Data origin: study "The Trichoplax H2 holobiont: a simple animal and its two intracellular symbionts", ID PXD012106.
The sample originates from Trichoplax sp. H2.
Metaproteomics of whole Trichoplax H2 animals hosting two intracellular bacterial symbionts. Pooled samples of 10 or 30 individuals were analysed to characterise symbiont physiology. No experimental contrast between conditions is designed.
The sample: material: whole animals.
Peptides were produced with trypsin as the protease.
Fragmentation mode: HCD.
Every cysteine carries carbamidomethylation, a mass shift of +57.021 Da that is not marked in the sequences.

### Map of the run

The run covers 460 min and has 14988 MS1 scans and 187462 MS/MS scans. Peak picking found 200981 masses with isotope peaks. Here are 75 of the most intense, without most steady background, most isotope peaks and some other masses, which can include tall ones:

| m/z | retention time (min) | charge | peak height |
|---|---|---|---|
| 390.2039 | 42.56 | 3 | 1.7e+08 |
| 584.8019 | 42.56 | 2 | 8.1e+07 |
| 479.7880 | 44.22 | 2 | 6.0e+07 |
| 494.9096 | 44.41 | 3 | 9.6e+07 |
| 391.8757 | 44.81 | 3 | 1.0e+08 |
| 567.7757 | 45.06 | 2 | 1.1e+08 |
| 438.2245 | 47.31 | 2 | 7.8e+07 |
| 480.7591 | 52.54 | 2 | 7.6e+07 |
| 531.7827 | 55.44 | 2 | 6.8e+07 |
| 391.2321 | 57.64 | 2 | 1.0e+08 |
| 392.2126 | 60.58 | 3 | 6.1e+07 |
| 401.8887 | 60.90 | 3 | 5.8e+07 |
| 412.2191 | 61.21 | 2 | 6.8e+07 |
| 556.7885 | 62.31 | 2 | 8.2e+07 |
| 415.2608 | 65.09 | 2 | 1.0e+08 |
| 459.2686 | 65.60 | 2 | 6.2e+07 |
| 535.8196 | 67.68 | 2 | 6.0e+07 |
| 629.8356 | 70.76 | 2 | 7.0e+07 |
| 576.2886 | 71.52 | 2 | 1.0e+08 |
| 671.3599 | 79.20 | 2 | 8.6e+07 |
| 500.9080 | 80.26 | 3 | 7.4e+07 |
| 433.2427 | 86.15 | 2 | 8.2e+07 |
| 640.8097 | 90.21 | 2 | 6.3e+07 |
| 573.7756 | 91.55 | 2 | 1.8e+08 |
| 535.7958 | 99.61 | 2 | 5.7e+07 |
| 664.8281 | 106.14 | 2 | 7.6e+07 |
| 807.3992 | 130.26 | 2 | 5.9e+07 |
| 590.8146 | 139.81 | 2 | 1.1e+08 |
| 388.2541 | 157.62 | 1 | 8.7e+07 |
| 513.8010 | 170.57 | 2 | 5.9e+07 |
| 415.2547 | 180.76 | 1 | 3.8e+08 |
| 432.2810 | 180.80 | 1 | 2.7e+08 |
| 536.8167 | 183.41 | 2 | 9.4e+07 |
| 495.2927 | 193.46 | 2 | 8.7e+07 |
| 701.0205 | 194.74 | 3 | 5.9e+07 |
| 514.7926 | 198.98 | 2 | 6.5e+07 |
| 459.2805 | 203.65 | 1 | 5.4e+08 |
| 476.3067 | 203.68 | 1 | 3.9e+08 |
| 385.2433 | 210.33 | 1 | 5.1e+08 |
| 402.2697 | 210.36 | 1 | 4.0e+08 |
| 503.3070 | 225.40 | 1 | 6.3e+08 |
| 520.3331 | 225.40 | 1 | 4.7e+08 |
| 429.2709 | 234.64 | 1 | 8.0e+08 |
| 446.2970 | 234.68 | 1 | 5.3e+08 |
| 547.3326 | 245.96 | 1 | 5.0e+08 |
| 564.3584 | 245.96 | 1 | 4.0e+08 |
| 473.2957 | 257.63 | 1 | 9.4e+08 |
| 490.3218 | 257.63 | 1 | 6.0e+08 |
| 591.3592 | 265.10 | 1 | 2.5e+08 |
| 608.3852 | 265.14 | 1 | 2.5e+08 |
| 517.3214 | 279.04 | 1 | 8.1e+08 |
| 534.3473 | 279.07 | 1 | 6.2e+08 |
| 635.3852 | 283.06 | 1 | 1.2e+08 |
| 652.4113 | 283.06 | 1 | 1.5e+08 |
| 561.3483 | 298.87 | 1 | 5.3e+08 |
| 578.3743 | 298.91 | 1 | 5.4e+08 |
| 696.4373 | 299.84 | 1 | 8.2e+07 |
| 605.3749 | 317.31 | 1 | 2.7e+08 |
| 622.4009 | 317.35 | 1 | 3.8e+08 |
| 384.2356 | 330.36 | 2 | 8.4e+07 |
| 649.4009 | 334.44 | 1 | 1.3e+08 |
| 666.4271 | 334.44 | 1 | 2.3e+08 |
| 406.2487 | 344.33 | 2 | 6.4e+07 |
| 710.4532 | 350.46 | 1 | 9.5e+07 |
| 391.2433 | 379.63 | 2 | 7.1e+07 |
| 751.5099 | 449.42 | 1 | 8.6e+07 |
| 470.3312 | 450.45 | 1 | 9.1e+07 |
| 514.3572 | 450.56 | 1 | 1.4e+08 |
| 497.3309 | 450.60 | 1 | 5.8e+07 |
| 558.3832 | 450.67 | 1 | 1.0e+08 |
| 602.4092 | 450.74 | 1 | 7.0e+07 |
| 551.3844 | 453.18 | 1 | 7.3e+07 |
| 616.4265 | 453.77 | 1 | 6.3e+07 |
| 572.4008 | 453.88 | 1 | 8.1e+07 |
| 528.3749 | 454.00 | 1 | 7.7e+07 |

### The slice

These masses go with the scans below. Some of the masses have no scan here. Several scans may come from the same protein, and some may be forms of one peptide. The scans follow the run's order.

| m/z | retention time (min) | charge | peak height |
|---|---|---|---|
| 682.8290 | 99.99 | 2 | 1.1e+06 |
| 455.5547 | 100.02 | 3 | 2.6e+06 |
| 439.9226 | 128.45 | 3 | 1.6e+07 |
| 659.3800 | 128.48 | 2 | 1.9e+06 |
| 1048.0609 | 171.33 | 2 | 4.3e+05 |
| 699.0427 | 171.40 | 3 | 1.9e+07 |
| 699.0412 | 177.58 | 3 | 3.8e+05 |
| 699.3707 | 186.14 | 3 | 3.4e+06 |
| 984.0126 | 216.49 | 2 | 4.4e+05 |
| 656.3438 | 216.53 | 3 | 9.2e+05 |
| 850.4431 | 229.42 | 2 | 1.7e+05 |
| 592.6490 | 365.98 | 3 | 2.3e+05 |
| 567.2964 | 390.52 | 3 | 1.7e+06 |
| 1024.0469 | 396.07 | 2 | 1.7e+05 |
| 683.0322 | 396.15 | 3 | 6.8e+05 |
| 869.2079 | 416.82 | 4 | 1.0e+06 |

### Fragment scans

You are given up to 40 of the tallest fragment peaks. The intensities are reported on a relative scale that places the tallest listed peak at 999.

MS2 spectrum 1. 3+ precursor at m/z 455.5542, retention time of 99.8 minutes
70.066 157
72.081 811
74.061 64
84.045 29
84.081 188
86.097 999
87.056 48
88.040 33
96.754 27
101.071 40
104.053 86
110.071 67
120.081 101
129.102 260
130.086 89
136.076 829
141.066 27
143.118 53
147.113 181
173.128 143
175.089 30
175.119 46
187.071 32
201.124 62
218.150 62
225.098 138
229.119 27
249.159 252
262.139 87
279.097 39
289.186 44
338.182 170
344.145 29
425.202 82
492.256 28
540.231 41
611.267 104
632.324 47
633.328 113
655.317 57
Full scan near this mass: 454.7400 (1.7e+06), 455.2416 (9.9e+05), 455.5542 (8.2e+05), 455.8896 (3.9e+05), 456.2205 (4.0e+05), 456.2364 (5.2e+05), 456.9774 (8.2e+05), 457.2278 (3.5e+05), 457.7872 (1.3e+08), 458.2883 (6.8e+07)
Candidate sequences:
- SHLPGYVADYDK (firm)
Protein: Peroxiredoxin-5 (TRIADDRAFT_49711, B3RLY4, Trichoplax adhaerens)
Fragment matches:
m/z 70.066: imm. P
m/z 72.081: imm. V
m/z 74.061: y1²⁺
m/z 84.081: imm. K-NH3
m/z 86.097: imm. L/I
m/z 88.040: imm. D
m/z 110.071: imm. H
m/z 129.102: y1-H2O
m/z 130.086: y1-NH3
m/z 136.076: imm. Y
m/z 147.113: y1
m/z 187.071: internal AD
m/z 225.098: b2
m/z 262.139: y2
m/z 279.097: internal DY
m/z 338.182: b3
m/z 425.202: y3
m/z 492.256: b5
m/z 540.231: y4
m/z 611.267: y5
m/z 655.317: b6

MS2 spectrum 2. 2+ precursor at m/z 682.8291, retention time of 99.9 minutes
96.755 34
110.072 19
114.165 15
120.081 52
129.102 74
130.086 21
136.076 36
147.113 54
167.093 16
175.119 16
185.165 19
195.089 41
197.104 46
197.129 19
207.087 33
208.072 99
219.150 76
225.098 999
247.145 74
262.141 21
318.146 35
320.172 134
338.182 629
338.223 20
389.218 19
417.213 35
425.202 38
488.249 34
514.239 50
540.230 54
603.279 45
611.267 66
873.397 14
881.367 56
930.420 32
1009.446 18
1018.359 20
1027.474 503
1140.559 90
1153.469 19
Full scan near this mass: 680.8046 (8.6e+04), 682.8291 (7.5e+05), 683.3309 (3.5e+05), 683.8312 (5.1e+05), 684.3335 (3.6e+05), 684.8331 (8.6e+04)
Same neutral mass as scan 1, in a different charge state and at about the same time. The peaks in common include that scan's b2, b3, y1, y2, y3, y4 and y5.
Candidate sequences:
- SHLPGYVADYDK (firm)
Protein: Peroxiredoxin-5 (TRIADDRAFT_49711, B3RLY4, Trichoplax adhaerens)
Fragment matches:
m/z 110.072: imm. H
m/z 129.102: y1-H2O
m/z 130.086: y1-NH3
m/z 136.076: imm. Y
m/z 147.113: y1
m/z 197.104: a2
m/z 207.087: b2-H2O
m/z 225.098: b2
m/z 262.141: y2
m/z 318.146: internal PGY
m/z 320.172: b3-H2O
m/z 338.182: b3
m/z 417.213: internal PGYV
m/z 425.202: y3
m/z 488.249: internal PGYVA
m/z 514.239: y9²⁺
m/z 540.230: y4
m/z 603.279: internal PGYVAD
m/z 611.267: y5
m/z 873.397: y7
m/z 930.420: y8
m/z 1027.474: y9
m/z 1140.559: y10

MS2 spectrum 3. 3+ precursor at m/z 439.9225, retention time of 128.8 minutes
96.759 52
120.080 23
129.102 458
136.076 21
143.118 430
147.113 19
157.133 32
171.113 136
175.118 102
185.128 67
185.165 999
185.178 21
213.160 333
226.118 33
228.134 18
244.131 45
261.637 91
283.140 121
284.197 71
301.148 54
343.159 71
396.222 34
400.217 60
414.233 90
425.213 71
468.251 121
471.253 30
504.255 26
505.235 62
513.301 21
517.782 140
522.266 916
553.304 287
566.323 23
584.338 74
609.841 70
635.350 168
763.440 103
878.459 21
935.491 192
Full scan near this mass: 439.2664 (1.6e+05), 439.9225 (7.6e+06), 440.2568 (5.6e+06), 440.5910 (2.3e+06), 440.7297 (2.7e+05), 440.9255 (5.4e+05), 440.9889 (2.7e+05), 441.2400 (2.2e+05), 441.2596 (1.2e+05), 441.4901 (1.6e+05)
Candidate sequences:
- VIAVGDKIPSYR (firm)
Protein: Peroxiredoxin-5 (TRIADDRAFT_49711, B3RLY4, Trichoplax adhaerens)
Fragment matches:
m/z 136.076: imm. Y
m/z 143.118: internal AV-CO
m/z 157.133: internal IA-CO
m/z 171.113: internal AV
m/z 175.118: y1
m/z 185.128: internal IA
m/z 185.165: a2
m/z 213.160: b2
m/z 228.134: internal AVG
m/z 261.637: y4²⁺
m/z 284.197: b3
m/z 301.148: internal GDK
m/z 343.159: internal AVGD
m/z 400.217: internal VGDK
m/z 414.233: internal GDKI
m/z 425.213: y3
m/z 468.251: y8²⁺
m/z 504.255: y4-H2O
m/z 505.235: y4-NH3
m/z 517.782: y9²⁺
m/z 522.266: y4
m/z 553.304: y10²⁺
m/z 609.841: y11²⁺
m/z 635.350: y5
m/z 763.440: y6
m/z 935.491: y8

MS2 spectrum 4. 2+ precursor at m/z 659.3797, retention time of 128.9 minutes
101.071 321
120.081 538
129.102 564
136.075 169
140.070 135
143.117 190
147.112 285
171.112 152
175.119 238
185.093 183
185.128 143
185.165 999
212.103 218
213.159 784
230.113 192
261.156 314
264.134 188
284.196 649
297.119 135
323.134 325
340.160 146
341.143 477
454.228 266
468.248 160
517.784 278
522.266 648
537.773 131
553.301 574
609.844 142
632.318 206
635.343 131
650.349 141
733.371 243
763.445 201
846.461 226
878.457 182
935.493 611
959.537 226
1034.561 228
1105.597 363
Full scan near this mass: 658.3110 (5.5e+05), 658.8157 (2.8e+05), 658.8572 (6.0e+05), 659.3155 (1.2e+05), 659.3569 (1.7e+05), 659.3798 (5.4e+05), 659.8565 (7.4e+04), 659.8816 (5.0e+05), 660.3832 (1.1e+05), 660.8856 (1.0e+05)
The same neutral mass as scan 3, in a different charge state and at about the same time. The peaks in common include scan 3's y4, y5, y6, y8, y8²⁺, y9²⁺, y10²⁺ and y11²⁺.
Candidate sequences:
- VIAVGDKIPSYR (firm)
Protein: Peroxiredoxin-5 (TRIADDRAFT_49711, B3RLY4, Trichoplax adhaerens)
Fragment matches:
m/z 136.075: imm. Y
m/z 143.117: internal AV-CO
m/z 171.112: internal AV
m/z 175.119: y1
m/z 185.093: internal PS
m/z 185.128: internal IA
m/z 185.165: a2
m/z 213.159: b2
m/z 284.196: b3
m/z 468.248: y8²⁺
m/z 517.784: y9²⁺
m/z 522.266: y4
m/z 553.301: y10²⁺
m/z 609.844: y11²⁺
m/z 635.343: y5
m/z 763.445: y6
m/z 935.493: y8
m/z 1034.561: y9
m/z 1105.597: y10

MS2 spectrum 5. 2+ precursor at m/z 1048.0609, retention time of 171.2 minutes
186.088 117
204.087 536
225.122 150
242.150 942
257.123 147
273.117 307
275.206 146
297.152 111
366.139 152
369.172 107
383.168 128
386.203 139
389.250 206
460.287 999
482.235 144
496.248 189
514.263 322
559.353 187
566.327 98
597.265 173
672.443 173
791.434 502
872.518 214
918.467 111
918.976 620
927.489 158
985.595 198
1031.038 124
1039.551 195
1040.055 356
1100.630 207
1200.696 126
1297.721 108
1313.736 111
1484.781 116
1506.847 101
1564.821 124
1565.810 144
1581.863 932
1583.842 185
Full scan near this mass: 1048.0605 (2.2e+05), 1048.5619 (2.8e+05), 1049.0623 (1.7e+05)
Candidate sequences:
- LQQGSPGNNVDIAELVANKK (firm)
Protein: Peroxiredoxin-5 (TRIADDRAFT_49711, B3RLY4, Trichoplax adhaerens)
Fragment matches:
m/z 186.088: internal QG
m/z 225.122: b2-NH3
m/z 242.150: b2
m/z 257.123: internal QQ
m/z 273.117: internal QGS
m/z 275.206: y2
m/z 383.168: internal PGNN
m/z 389.250: y3
m/z 460.287: y4
m/z 482.235: internal PGNNV
m/z 496.248: b5-H2O
m/z 514.263: b5
m/z 559.353: y5
m/z 597.265: internal PGNNVD
m/z 672.443: y6
m/z 791.434: y15²⁺
m/z 872.518: y8
m/z 918.467: y18-H2O²⁺
m/z 918.976: y18-NH3²⁺
m/z 927.489: y18²⁺
m/z 985.595: y9
m/z 1039.551: parent-NH3²⁺
m/z 1040.055: parent-NH3²⁺ M+1
m/z 1100.630: y10
m/z 1313.736: y12
m/z 1484.781: y14
m/z 1564.821: y15-NH3
m/z 1581.863: y15

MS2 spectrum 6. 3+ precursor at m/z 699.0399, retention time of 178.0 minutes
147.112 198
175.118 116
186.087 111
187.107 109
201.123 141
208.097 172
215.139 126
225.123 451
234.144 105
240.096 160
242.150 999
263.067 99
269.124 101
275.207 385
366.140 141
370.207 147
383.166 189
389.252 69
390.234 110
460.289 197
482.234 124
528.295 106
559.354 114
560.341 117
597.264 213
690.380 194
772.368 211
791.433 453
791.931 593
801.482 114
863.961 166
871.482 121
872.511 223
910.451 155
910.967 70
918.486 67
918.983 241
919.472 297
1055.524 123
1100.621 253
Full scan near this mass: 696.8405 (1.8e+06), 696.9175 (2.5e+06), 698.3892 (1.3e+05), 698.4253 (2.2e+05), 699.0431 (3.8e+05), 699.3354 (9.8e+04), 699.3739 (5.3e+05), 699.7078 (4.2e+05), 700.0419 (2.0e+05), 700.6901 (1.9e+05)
The same neutral mass as scan 5, at another charge, but 7 min later. The peaks in common include that scan's b2, y2, y3, y4, y5, y8, y10 and y15²⁺.
Candidate sequences:
- LQQGSPGNNVDIAELVANKK (firm)
Protein: Peroxiredoxin-5 (TRIADDRAFT_49711, B3RLY4, Trichoplax adhaerens)
Fragment matches:
m/z 147.112: y1
m/z 186.087: internal QG
m/z 225.123: b2-NH3
m/z 242.150: b2
m/z 269.124: internal PGN
m/z 275.207: y2
m/z 370.207: b3
m/z 383.166: internal PGNN
m/z 389.252: y3
m/z 460.289: y4
m/z 482.234: internal PGNNV
m/z 559.354: y5
m/z 597.264: internal PGNNVD
m/z 791.433: y15²⁺
m/z 791.931: y15²⁺ M+1
m/z 801.482: y7
m/z 872.511: y8
m/z 918.486: y18-H2O²⁺
m/z 918.983: y18-NH3²⁺
m/z 1100.621: y10

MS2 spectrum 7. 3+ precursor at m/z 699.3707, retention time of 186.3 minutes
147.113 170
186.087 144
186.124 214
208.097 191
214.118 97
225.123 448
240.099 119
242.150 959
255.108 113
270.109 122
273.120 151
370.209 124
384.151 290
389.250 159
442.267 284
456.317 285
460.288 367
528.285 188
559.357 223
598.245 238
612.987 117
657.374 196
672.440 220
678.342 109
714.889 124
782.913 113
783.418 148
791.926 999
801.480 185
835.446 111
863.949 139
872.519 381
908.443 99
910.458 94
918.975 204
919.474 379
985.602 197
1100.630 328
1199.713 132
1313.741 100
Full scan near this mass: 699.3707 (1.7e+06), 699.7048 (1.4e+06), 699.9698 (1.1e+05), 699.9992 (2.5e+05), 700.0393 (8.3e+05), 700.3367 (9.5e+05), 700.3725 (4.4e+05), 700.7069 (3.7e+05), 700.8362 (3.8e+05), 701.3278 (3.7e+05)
Against scan 5, this peptide measures about 0.98 Da heavier. Shared peaks include that scan's y3, y4, y5, y6, y8, y9, y10 and y12. Moved by the same mass, divided by the ion's charge: that scan's y15²⁺ to 791.926.
Candidate sequences:
- LQQGSPGN[Deamidated]NVDIAELVANKK (good)
Protein: Peroxiredoxin-5 (TRIADDRAFT_49711, B3RLY4, Trichoplax adhaerens)
Fragment matches:
m/z 147.113: y1
m/z 186.087: internal QG
m/z 186.124: internal NV-CO
m/z 214.118: internal NV
m/z 225.123: b2-NH3
m/z 242.150: b2
m/z 255.108: internal QGS-H2O
m/z 270.109: internal PGN[Deamidated]
m/z 273.120: internal QGS
m/z 370.209: b3
m/z 384.151: internal PGN[Deamidated]N
m/z 389.250: y3
m/z 460.288: y4
m/z 559.357: y5
m/z 598.245: internal PGN[Deamidated]NVD
m/z 657.374: y12²⁺
m/z 672.440: y6
m/z 714.889: y13²⁺
m/z 782.913: y15-H2O²⁺
m/z 783.418: y15-NH3²⁺
m/z 791.926: y15²⁺
m/z 801.480: y7
m/z 835.446: y16²⁺
m/z 863.949: y17²⁺
m/z 872.519: y8
m/z 918.975: y18-H2O²⁺
m/z 919.474: y18-NH3²⁺
m/z 985.602: y9
m/z 1100.630: y10
m/z 1313.741: y12

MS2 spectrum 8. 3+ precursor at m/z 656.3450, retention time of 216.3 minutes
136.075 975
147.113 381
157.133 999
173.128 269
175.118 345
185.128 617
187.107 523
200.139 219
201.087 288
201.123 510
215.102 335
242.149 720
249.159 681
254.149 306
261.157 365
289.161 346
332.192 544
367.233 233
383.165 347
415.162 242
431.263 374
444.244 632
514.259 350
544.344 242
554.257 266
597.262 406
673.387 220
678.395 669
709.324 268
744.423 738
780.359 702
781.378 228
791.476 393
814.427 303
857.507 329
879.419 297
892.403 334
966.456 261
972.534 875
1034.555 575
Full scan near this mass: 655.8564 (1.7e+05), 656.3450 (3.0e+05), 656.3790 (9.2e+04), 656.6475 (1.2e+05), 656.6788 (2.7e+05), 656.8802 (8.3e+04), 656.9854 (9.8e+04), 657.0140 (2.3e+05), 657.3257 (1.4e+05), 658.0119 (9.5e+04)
Relative to scan 6, this peptide measures about 128.08 Da lighter. Shared peaks include that scan's b2 and y1. Moved by the same mass: scan 6's y5 to 431.263 (y4 here), y7 to 673.387 (y6 here), y8 to 744.423 (y7 here), y10 to 972.534 (y9 here).
Candidate sequences:
- LQQGSPGNNVDIAELVANK (firm)
Protein: Peroxiredoxin-5 (TRIADDRAFT_49711, B3RLY4, Trichoplax adhaerens)
Fragment matches:
m/z 147.113: y1
m/z 242.149: b2
m/z 261.157: y2
m/z 332.192: y3
m/z 383.165: internal PGNN
m/z 431.263: y4
m/z 514.259: b5
m/z 544.344: y5
m/z 597.262: internal PGNNVD
m/z 673.387: y6
m/z 744.423: y7
m/z 857.507: y8
m/z 972.534: y9

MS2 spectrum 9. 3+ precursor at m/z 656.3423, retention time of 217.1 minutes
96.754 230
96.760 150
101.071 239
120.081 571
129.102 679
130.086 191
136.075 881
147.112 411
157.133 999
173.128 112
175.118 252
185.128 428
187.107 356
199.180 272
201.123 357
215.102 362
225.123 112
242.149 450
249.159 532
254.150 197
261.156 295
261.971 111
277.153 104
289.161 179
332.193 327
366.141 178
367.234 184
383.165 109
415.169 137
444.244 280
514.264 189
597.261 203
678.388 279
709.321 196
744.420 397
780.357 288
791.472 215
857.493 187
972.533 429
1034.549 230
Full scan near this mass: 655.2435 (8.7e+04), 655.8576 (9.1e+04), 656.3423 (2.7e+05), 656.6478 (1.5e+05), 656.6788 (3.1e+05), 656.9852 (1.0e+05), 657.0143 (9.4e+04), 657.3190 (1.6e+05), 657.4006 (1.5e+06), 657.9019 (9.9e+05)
The same precursor as scan 8. The peaks in common include that scan's b2, b5, y1, y2, y3, y7, y8 and y9.
Candidate sequences:
- LQQGSPGNNVDIAELVANK (good)
Protein: Peroxiredoxin-5 (TRIADDRAFT_49711, B3RLY4, Trichoplax adhaerens)
Fragment matches:
m/z 101.071: imm. Q
m/z 129.102: y1-H2O
m/z 130.086: y1-NH3
m/z 147.112: y1
m/z 225.123: b2-NH3
m/z 242.149: b2
m/z 261.156: y2
m/z 332.193: y3
m/z 383.165: internal PGNN
m/z 514.264: b5
m/z 597.261: internal PGNNVD
m/z 744.420: y7
m/z 857.493: y8
m/z 972.533: y9

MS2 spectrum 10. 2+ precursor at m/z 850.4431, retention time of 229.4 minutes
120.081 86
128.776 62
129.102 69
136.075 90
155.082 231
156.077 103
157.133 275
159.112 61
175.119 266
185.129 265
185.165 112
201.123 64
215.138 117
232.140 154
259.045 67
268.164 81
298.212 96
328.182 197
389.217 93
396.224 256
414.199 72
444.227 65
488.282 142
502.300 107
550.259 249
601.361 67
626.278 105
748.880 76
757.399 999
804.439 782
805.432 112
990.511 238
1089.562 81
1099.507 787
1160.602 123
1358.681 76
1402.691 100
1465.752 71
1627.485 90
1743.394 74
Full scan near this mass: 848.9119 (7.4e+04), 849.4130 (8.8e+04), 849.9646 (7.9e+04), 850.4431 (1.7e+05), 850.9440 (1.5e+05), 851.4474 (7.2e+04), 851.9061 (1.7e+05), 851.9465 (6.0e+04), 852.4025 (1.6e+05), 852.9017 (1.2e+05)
Candidate sequences:
- AIIFGVPGAFTPGCHR (good)
Protein: Peroxiredoxin-5 (TRIADDRAFT_49711, B3RLY4, Trichoplax adhaerens)
Fragment matches:
m/z 120.081: imm. F
m/z 157.133: a2
m/z 175.119: y1
m/z 185.129: b2
m/z 298.212: b3
m/z 502.300: b5
m/z 550.259: y10²⁺
m/z 601.361: b6
m/z 626.278: y5
m/z 1099.507: y10

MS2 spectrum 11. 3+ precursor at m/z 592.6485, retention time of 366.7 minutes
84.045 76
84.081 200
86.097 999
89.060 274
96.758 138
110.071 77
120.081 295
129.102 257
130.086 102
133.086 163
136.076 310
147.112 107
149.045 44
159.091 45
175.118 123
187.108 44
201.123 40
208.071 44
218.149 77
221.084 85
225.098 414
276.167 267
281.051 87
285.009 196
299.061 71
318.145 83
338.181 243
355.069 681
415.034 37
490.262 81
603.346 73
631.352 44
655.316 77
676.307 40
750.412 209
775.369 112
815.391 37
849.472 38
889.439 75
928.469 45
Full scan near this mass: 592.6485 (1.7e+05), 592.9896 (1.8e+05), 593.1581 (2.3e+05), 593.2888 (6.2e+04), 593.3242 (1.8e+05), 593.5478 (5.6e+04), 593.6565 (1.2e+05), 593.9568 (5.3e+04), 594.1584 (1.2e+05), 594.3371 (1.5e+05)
Against scan 2, the neutral mass is about 411.28 Da heavier. Shared peaks include that scan's b2, b3 and y1.
Candidate sequences:
- SHLPGYVADYDKIVAK (good)
Protein: Peroxiredoxin-5 (TRIADDRAFT_49711, B3RLY4, Trichoplax adhaerens)
Fragment matches:
m/z 84.081: imm. K-NH3
m/z 86.097: imm. L/I
m/z 110.071: imm. H
m/z 129.102: y1-H2O
m/z 130.086: y1-NH3
m/z 136.076: imm. Y
m/z 147.112: y1
m/z 201.123: y2-NH3
m/z 218.149: y2
m/z 225.098: b2
m/z 318.145: internal PGY
m/z 338.181: b3
m/z 655.316: b6

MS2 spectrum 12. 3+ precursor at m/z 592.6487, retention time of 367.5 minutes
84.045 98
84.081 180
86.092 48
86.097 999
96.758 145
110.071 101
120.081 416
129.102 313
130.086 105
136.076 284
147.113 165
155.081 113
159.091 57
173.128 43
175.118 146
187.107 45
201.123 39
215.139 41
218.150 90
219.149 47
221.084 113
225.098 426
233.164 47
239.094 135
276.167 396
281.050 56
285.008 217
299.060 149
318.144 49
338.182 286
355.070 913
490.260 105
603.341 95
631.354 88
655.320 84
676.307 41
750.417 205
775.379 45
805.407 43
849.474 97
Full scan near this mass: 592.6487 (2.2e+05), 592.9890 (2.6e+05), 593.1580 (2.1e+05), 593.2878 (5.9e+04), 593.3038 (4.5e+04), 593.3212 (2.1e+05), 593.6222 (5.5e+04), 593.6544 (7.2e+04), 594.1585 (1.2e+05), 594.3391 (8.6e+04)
Same precursor as scan 11. The peaks in common include scan 11's b2, b3, b6, y1 and y2.
Candidate sequences:
- SHLPGYVADYDKIVAK (good)
Protein: Peroxiredoxin-5 (TRIADDRAFT_49711, B3RLY4, Trichoplax adhaerens)
Fragment matches:
m/z 84.081: imm. K-NH3
m/z 86.097: imm. L/I
m/z 110.071: imm. H
m/z 129.102: y1-H2O
m/z 130.086: y1-NH3
m/z 136.076: imm. Y
m/z 147.113: y1
m/z 201.123: y2-NH3
m/z 218.150: y2
m/z 225.098: b2
m/z 318.144: internal PGY
m/z 338.182: b3
m/z 655.320: b6

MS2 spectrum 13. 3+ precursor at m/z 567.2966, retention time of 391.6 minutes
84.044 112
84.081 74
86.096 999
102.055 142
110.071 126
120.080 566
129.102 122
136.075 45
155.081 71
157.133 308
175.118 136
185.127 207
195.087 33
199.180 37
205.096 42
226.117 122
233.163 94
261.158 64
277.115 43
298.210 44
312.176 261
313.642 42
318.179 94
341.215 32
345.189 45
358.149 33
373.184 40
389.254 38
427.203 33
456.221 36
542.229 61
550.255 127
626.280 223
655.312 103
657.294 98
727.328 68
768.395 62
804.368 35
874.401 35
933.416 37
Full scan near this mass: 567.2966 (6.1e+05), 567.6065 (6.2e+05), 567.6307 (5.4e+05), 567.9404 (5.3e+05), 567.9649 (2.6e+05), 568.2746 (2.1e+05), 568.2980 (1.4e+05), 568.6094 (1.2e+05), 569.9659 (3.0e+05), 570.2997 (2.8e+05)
The same neutral mass as scan 10, in a different charge state, but 162 min later. Shared peaks include scan 10's b2, b3, y1, y5 and y10²⁺.
Candidate sequences:
- AIIFGVPGAFTPGCHR (firm)
Protein: Peroxiredoxin-5 (TRIADDRAFT_49711, B3RLY4, Trichoplax adhaerens)
Fragment matches:
m/z 86.096: imm. L/I
m/z 110.071: imm. H
m/z 120.080: imm. F
m/z 155.081: internal PG
m/z 157.133: a2
m/z 175.118: y1
m/z 185.127: b2
m/z 205.096: internal FG
m/z 226.117: internal PGA
m/z 233.163: internal IF-CO
m/z 261.158: internal IF
m/z 298.210: b3
m/z 312.176: y2
m/z 313.642: y5²⁺
m/z 318.179: internal IFG
m/z 373.184: internal PGAF
m/z 550.255: y10²⁺
m/z 626.280: y5
m/z 727.328: y6
m/z 874.401: y7

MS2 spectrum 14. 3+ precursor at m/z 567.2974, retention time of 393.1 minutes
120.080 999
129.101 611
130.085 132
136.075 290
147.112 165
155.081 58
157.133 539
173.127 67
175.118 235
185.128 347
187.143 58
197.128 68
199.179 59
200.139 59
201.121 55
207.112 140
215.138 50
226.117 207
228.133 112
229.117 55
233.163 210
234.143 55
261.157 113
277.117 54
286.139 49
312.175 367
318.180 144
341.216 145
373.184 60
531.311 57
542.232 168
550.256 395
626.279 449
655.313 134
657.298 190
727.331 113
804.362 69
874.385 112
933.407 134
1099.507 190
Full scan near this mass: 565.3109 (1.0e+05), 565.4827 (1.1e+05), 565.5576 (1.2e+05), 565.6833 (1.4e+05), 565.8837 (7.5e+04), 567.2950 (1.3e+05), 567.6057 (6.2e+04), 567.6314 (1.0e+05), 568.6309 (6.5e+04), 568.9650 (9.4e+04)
The same neutral mass as scan 10, in a different charge state, but 164 min later. Shared peaks include scan 10's b2, y1, y5, y10 and y10²⁺.
Candidate sequences:
- AIIFGVPGAFTPGCHR (good)
Protein: Peroxiredoxin-5 (TRIADDRAFT_49711, B3RLY4, Trichoplax adhaerens)
Fragment matches:
m/z 120.080: imm. F
m/z 155.081: internal PG
m/z 157.133: a2
m/z 175.118: y1
m/z 185.128: b2
m/z 197.128: internal VP
m/z 226.117: internal PGA
m/z 233.163: internal IF-CO
m/z 261.157: internal IF
m/z 312.175: y2
m/z 318.180: internal IFG
m/z 373.184: internal PGAF
m/z 550.256: y10²⁺
m/z 626.279: y5
m/z 727.331: y6
m/z 874.385: y7
m/z 1099.507: y10

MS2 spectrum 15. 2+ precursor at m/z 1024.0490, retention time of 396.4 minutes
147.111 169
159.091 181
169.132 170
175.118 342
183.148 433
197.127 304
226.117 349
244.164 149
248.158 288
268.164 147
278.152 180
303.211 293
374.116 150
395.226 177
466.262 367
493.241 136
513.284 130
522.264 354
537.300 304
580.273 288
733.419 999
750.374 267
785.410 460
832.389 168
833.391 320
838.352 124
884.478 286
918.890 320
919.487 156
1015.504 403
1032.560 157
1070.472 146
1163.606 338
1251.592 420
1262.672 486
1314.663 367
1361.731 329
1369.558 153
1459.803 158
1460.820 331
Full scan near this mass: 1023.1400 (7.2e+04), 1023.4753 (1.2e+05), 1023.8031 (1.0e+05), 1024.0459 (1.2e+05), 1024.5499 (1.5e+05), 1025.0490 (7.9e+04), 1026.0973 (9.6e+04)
Candidate sequences:
- SVGAENKVVMLADPVAAFTK (firm)
Protein: Peroxiredoxin-5 (TRIADDRAFT_49711, B3RLY4, Trichoplax adhaerens)
Fragment matches:
m/z 147.111: y1
m/z 169.132: internal PV-CO
m/z 197.127: internal PV
m/z 226.117: b3-H2O
m/z 248.158: y2
m/z 268.164: internal PVA
m/z 395.226: y3
m/z 466.262: y4
m/z 537.300: y5
m/z 733.419: y7
m/z 785.410: b8
m/z 884.478: b9
m/z 919.487: y9
m/z 1032.560: y10
m/z 1163.606: y11
m/z 1262.672: y12
m/z 1314.663: b13
m/z 1361.731: y13

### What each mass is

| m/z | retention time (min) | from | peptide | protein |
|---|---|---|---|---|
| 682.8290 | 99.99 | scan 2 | SHLPGYVADYDK | Peroxiredoxin-5 (B3RLY4) |
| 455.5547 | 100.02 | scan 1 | SHLPGYVADYDK | Peroxiredoxin-5 (B3RLY4) |
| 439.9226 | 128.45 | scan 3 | VIAVGDKIPSYR | Peroxiredoxin-5 (B3RLY4) |
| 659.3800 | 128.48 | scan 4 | VIAVGDKIPSYR | Peroxiredoxin-5 (B3RLY4) |
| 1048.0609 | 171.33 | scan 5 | LQQGSPGNNVDIAELVANKK | Peroxiredoxin-5 (B3RLY4) |
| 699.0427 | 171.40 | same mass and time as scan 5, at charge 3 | LQQGSPGNNVDIAELVANKK | Peroxiredoxin-5 (B3RLY4) |
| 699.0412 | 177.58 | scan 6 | LQQGSPGNNVDIAELVANKK | Peroxiredoxin-5 (B3RLY4) |
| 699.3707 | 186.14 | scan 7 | LQQGSPGN[Deamidated]NVDIAELVANKK | Peroxiredoxin-5 (B3RLY4) |
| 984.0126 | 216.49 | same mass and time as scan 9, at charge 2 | LQQGSPGNNVDIAELVANK | Peroxiredoxin-5 (B3RLY4) |
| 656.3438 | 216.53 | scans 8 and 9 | LQQGSPGNNVDIAELVANK | Peroxiredoxin-5 (B3RLY4) |
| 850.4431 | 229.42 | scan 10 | AIIFGVPGAFTPGCHR | Peroxiredoxin-5 (B3RLY4) |
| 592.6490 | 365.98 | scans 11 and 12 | SHLPGYVADYDKIVAK | Peroxiredoxin-5 (B3RLY4) |
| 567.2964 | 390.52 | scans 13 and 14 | AIIFGVPGAFTPGCHR | Peroxiredoxin-5 (B3RLY4) |
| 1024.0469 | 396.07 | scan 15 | SVGAENKVVMLADPVAAFTK | Peroxiredoxin-5 (B3RLY4) |
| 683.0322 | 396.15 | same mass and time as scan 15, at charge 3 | SVGAENKVVMLADPVAAFTK | Peroxiredoxin-5 (B3RLY4) |
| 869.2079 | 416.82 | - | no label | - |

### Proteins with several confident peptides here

- Scans 1, 2, 3, 4, 5, 6, 7, 8, 9, 10, 11, 12, 13, 14 and 15: 7 peptides of Peroxiredoxin-5 (TRIADDRAFT_49711, B3RLY4, Trichoplax adhaerens). These scans cover residues 2-65 and 87-106 of its 159 residues.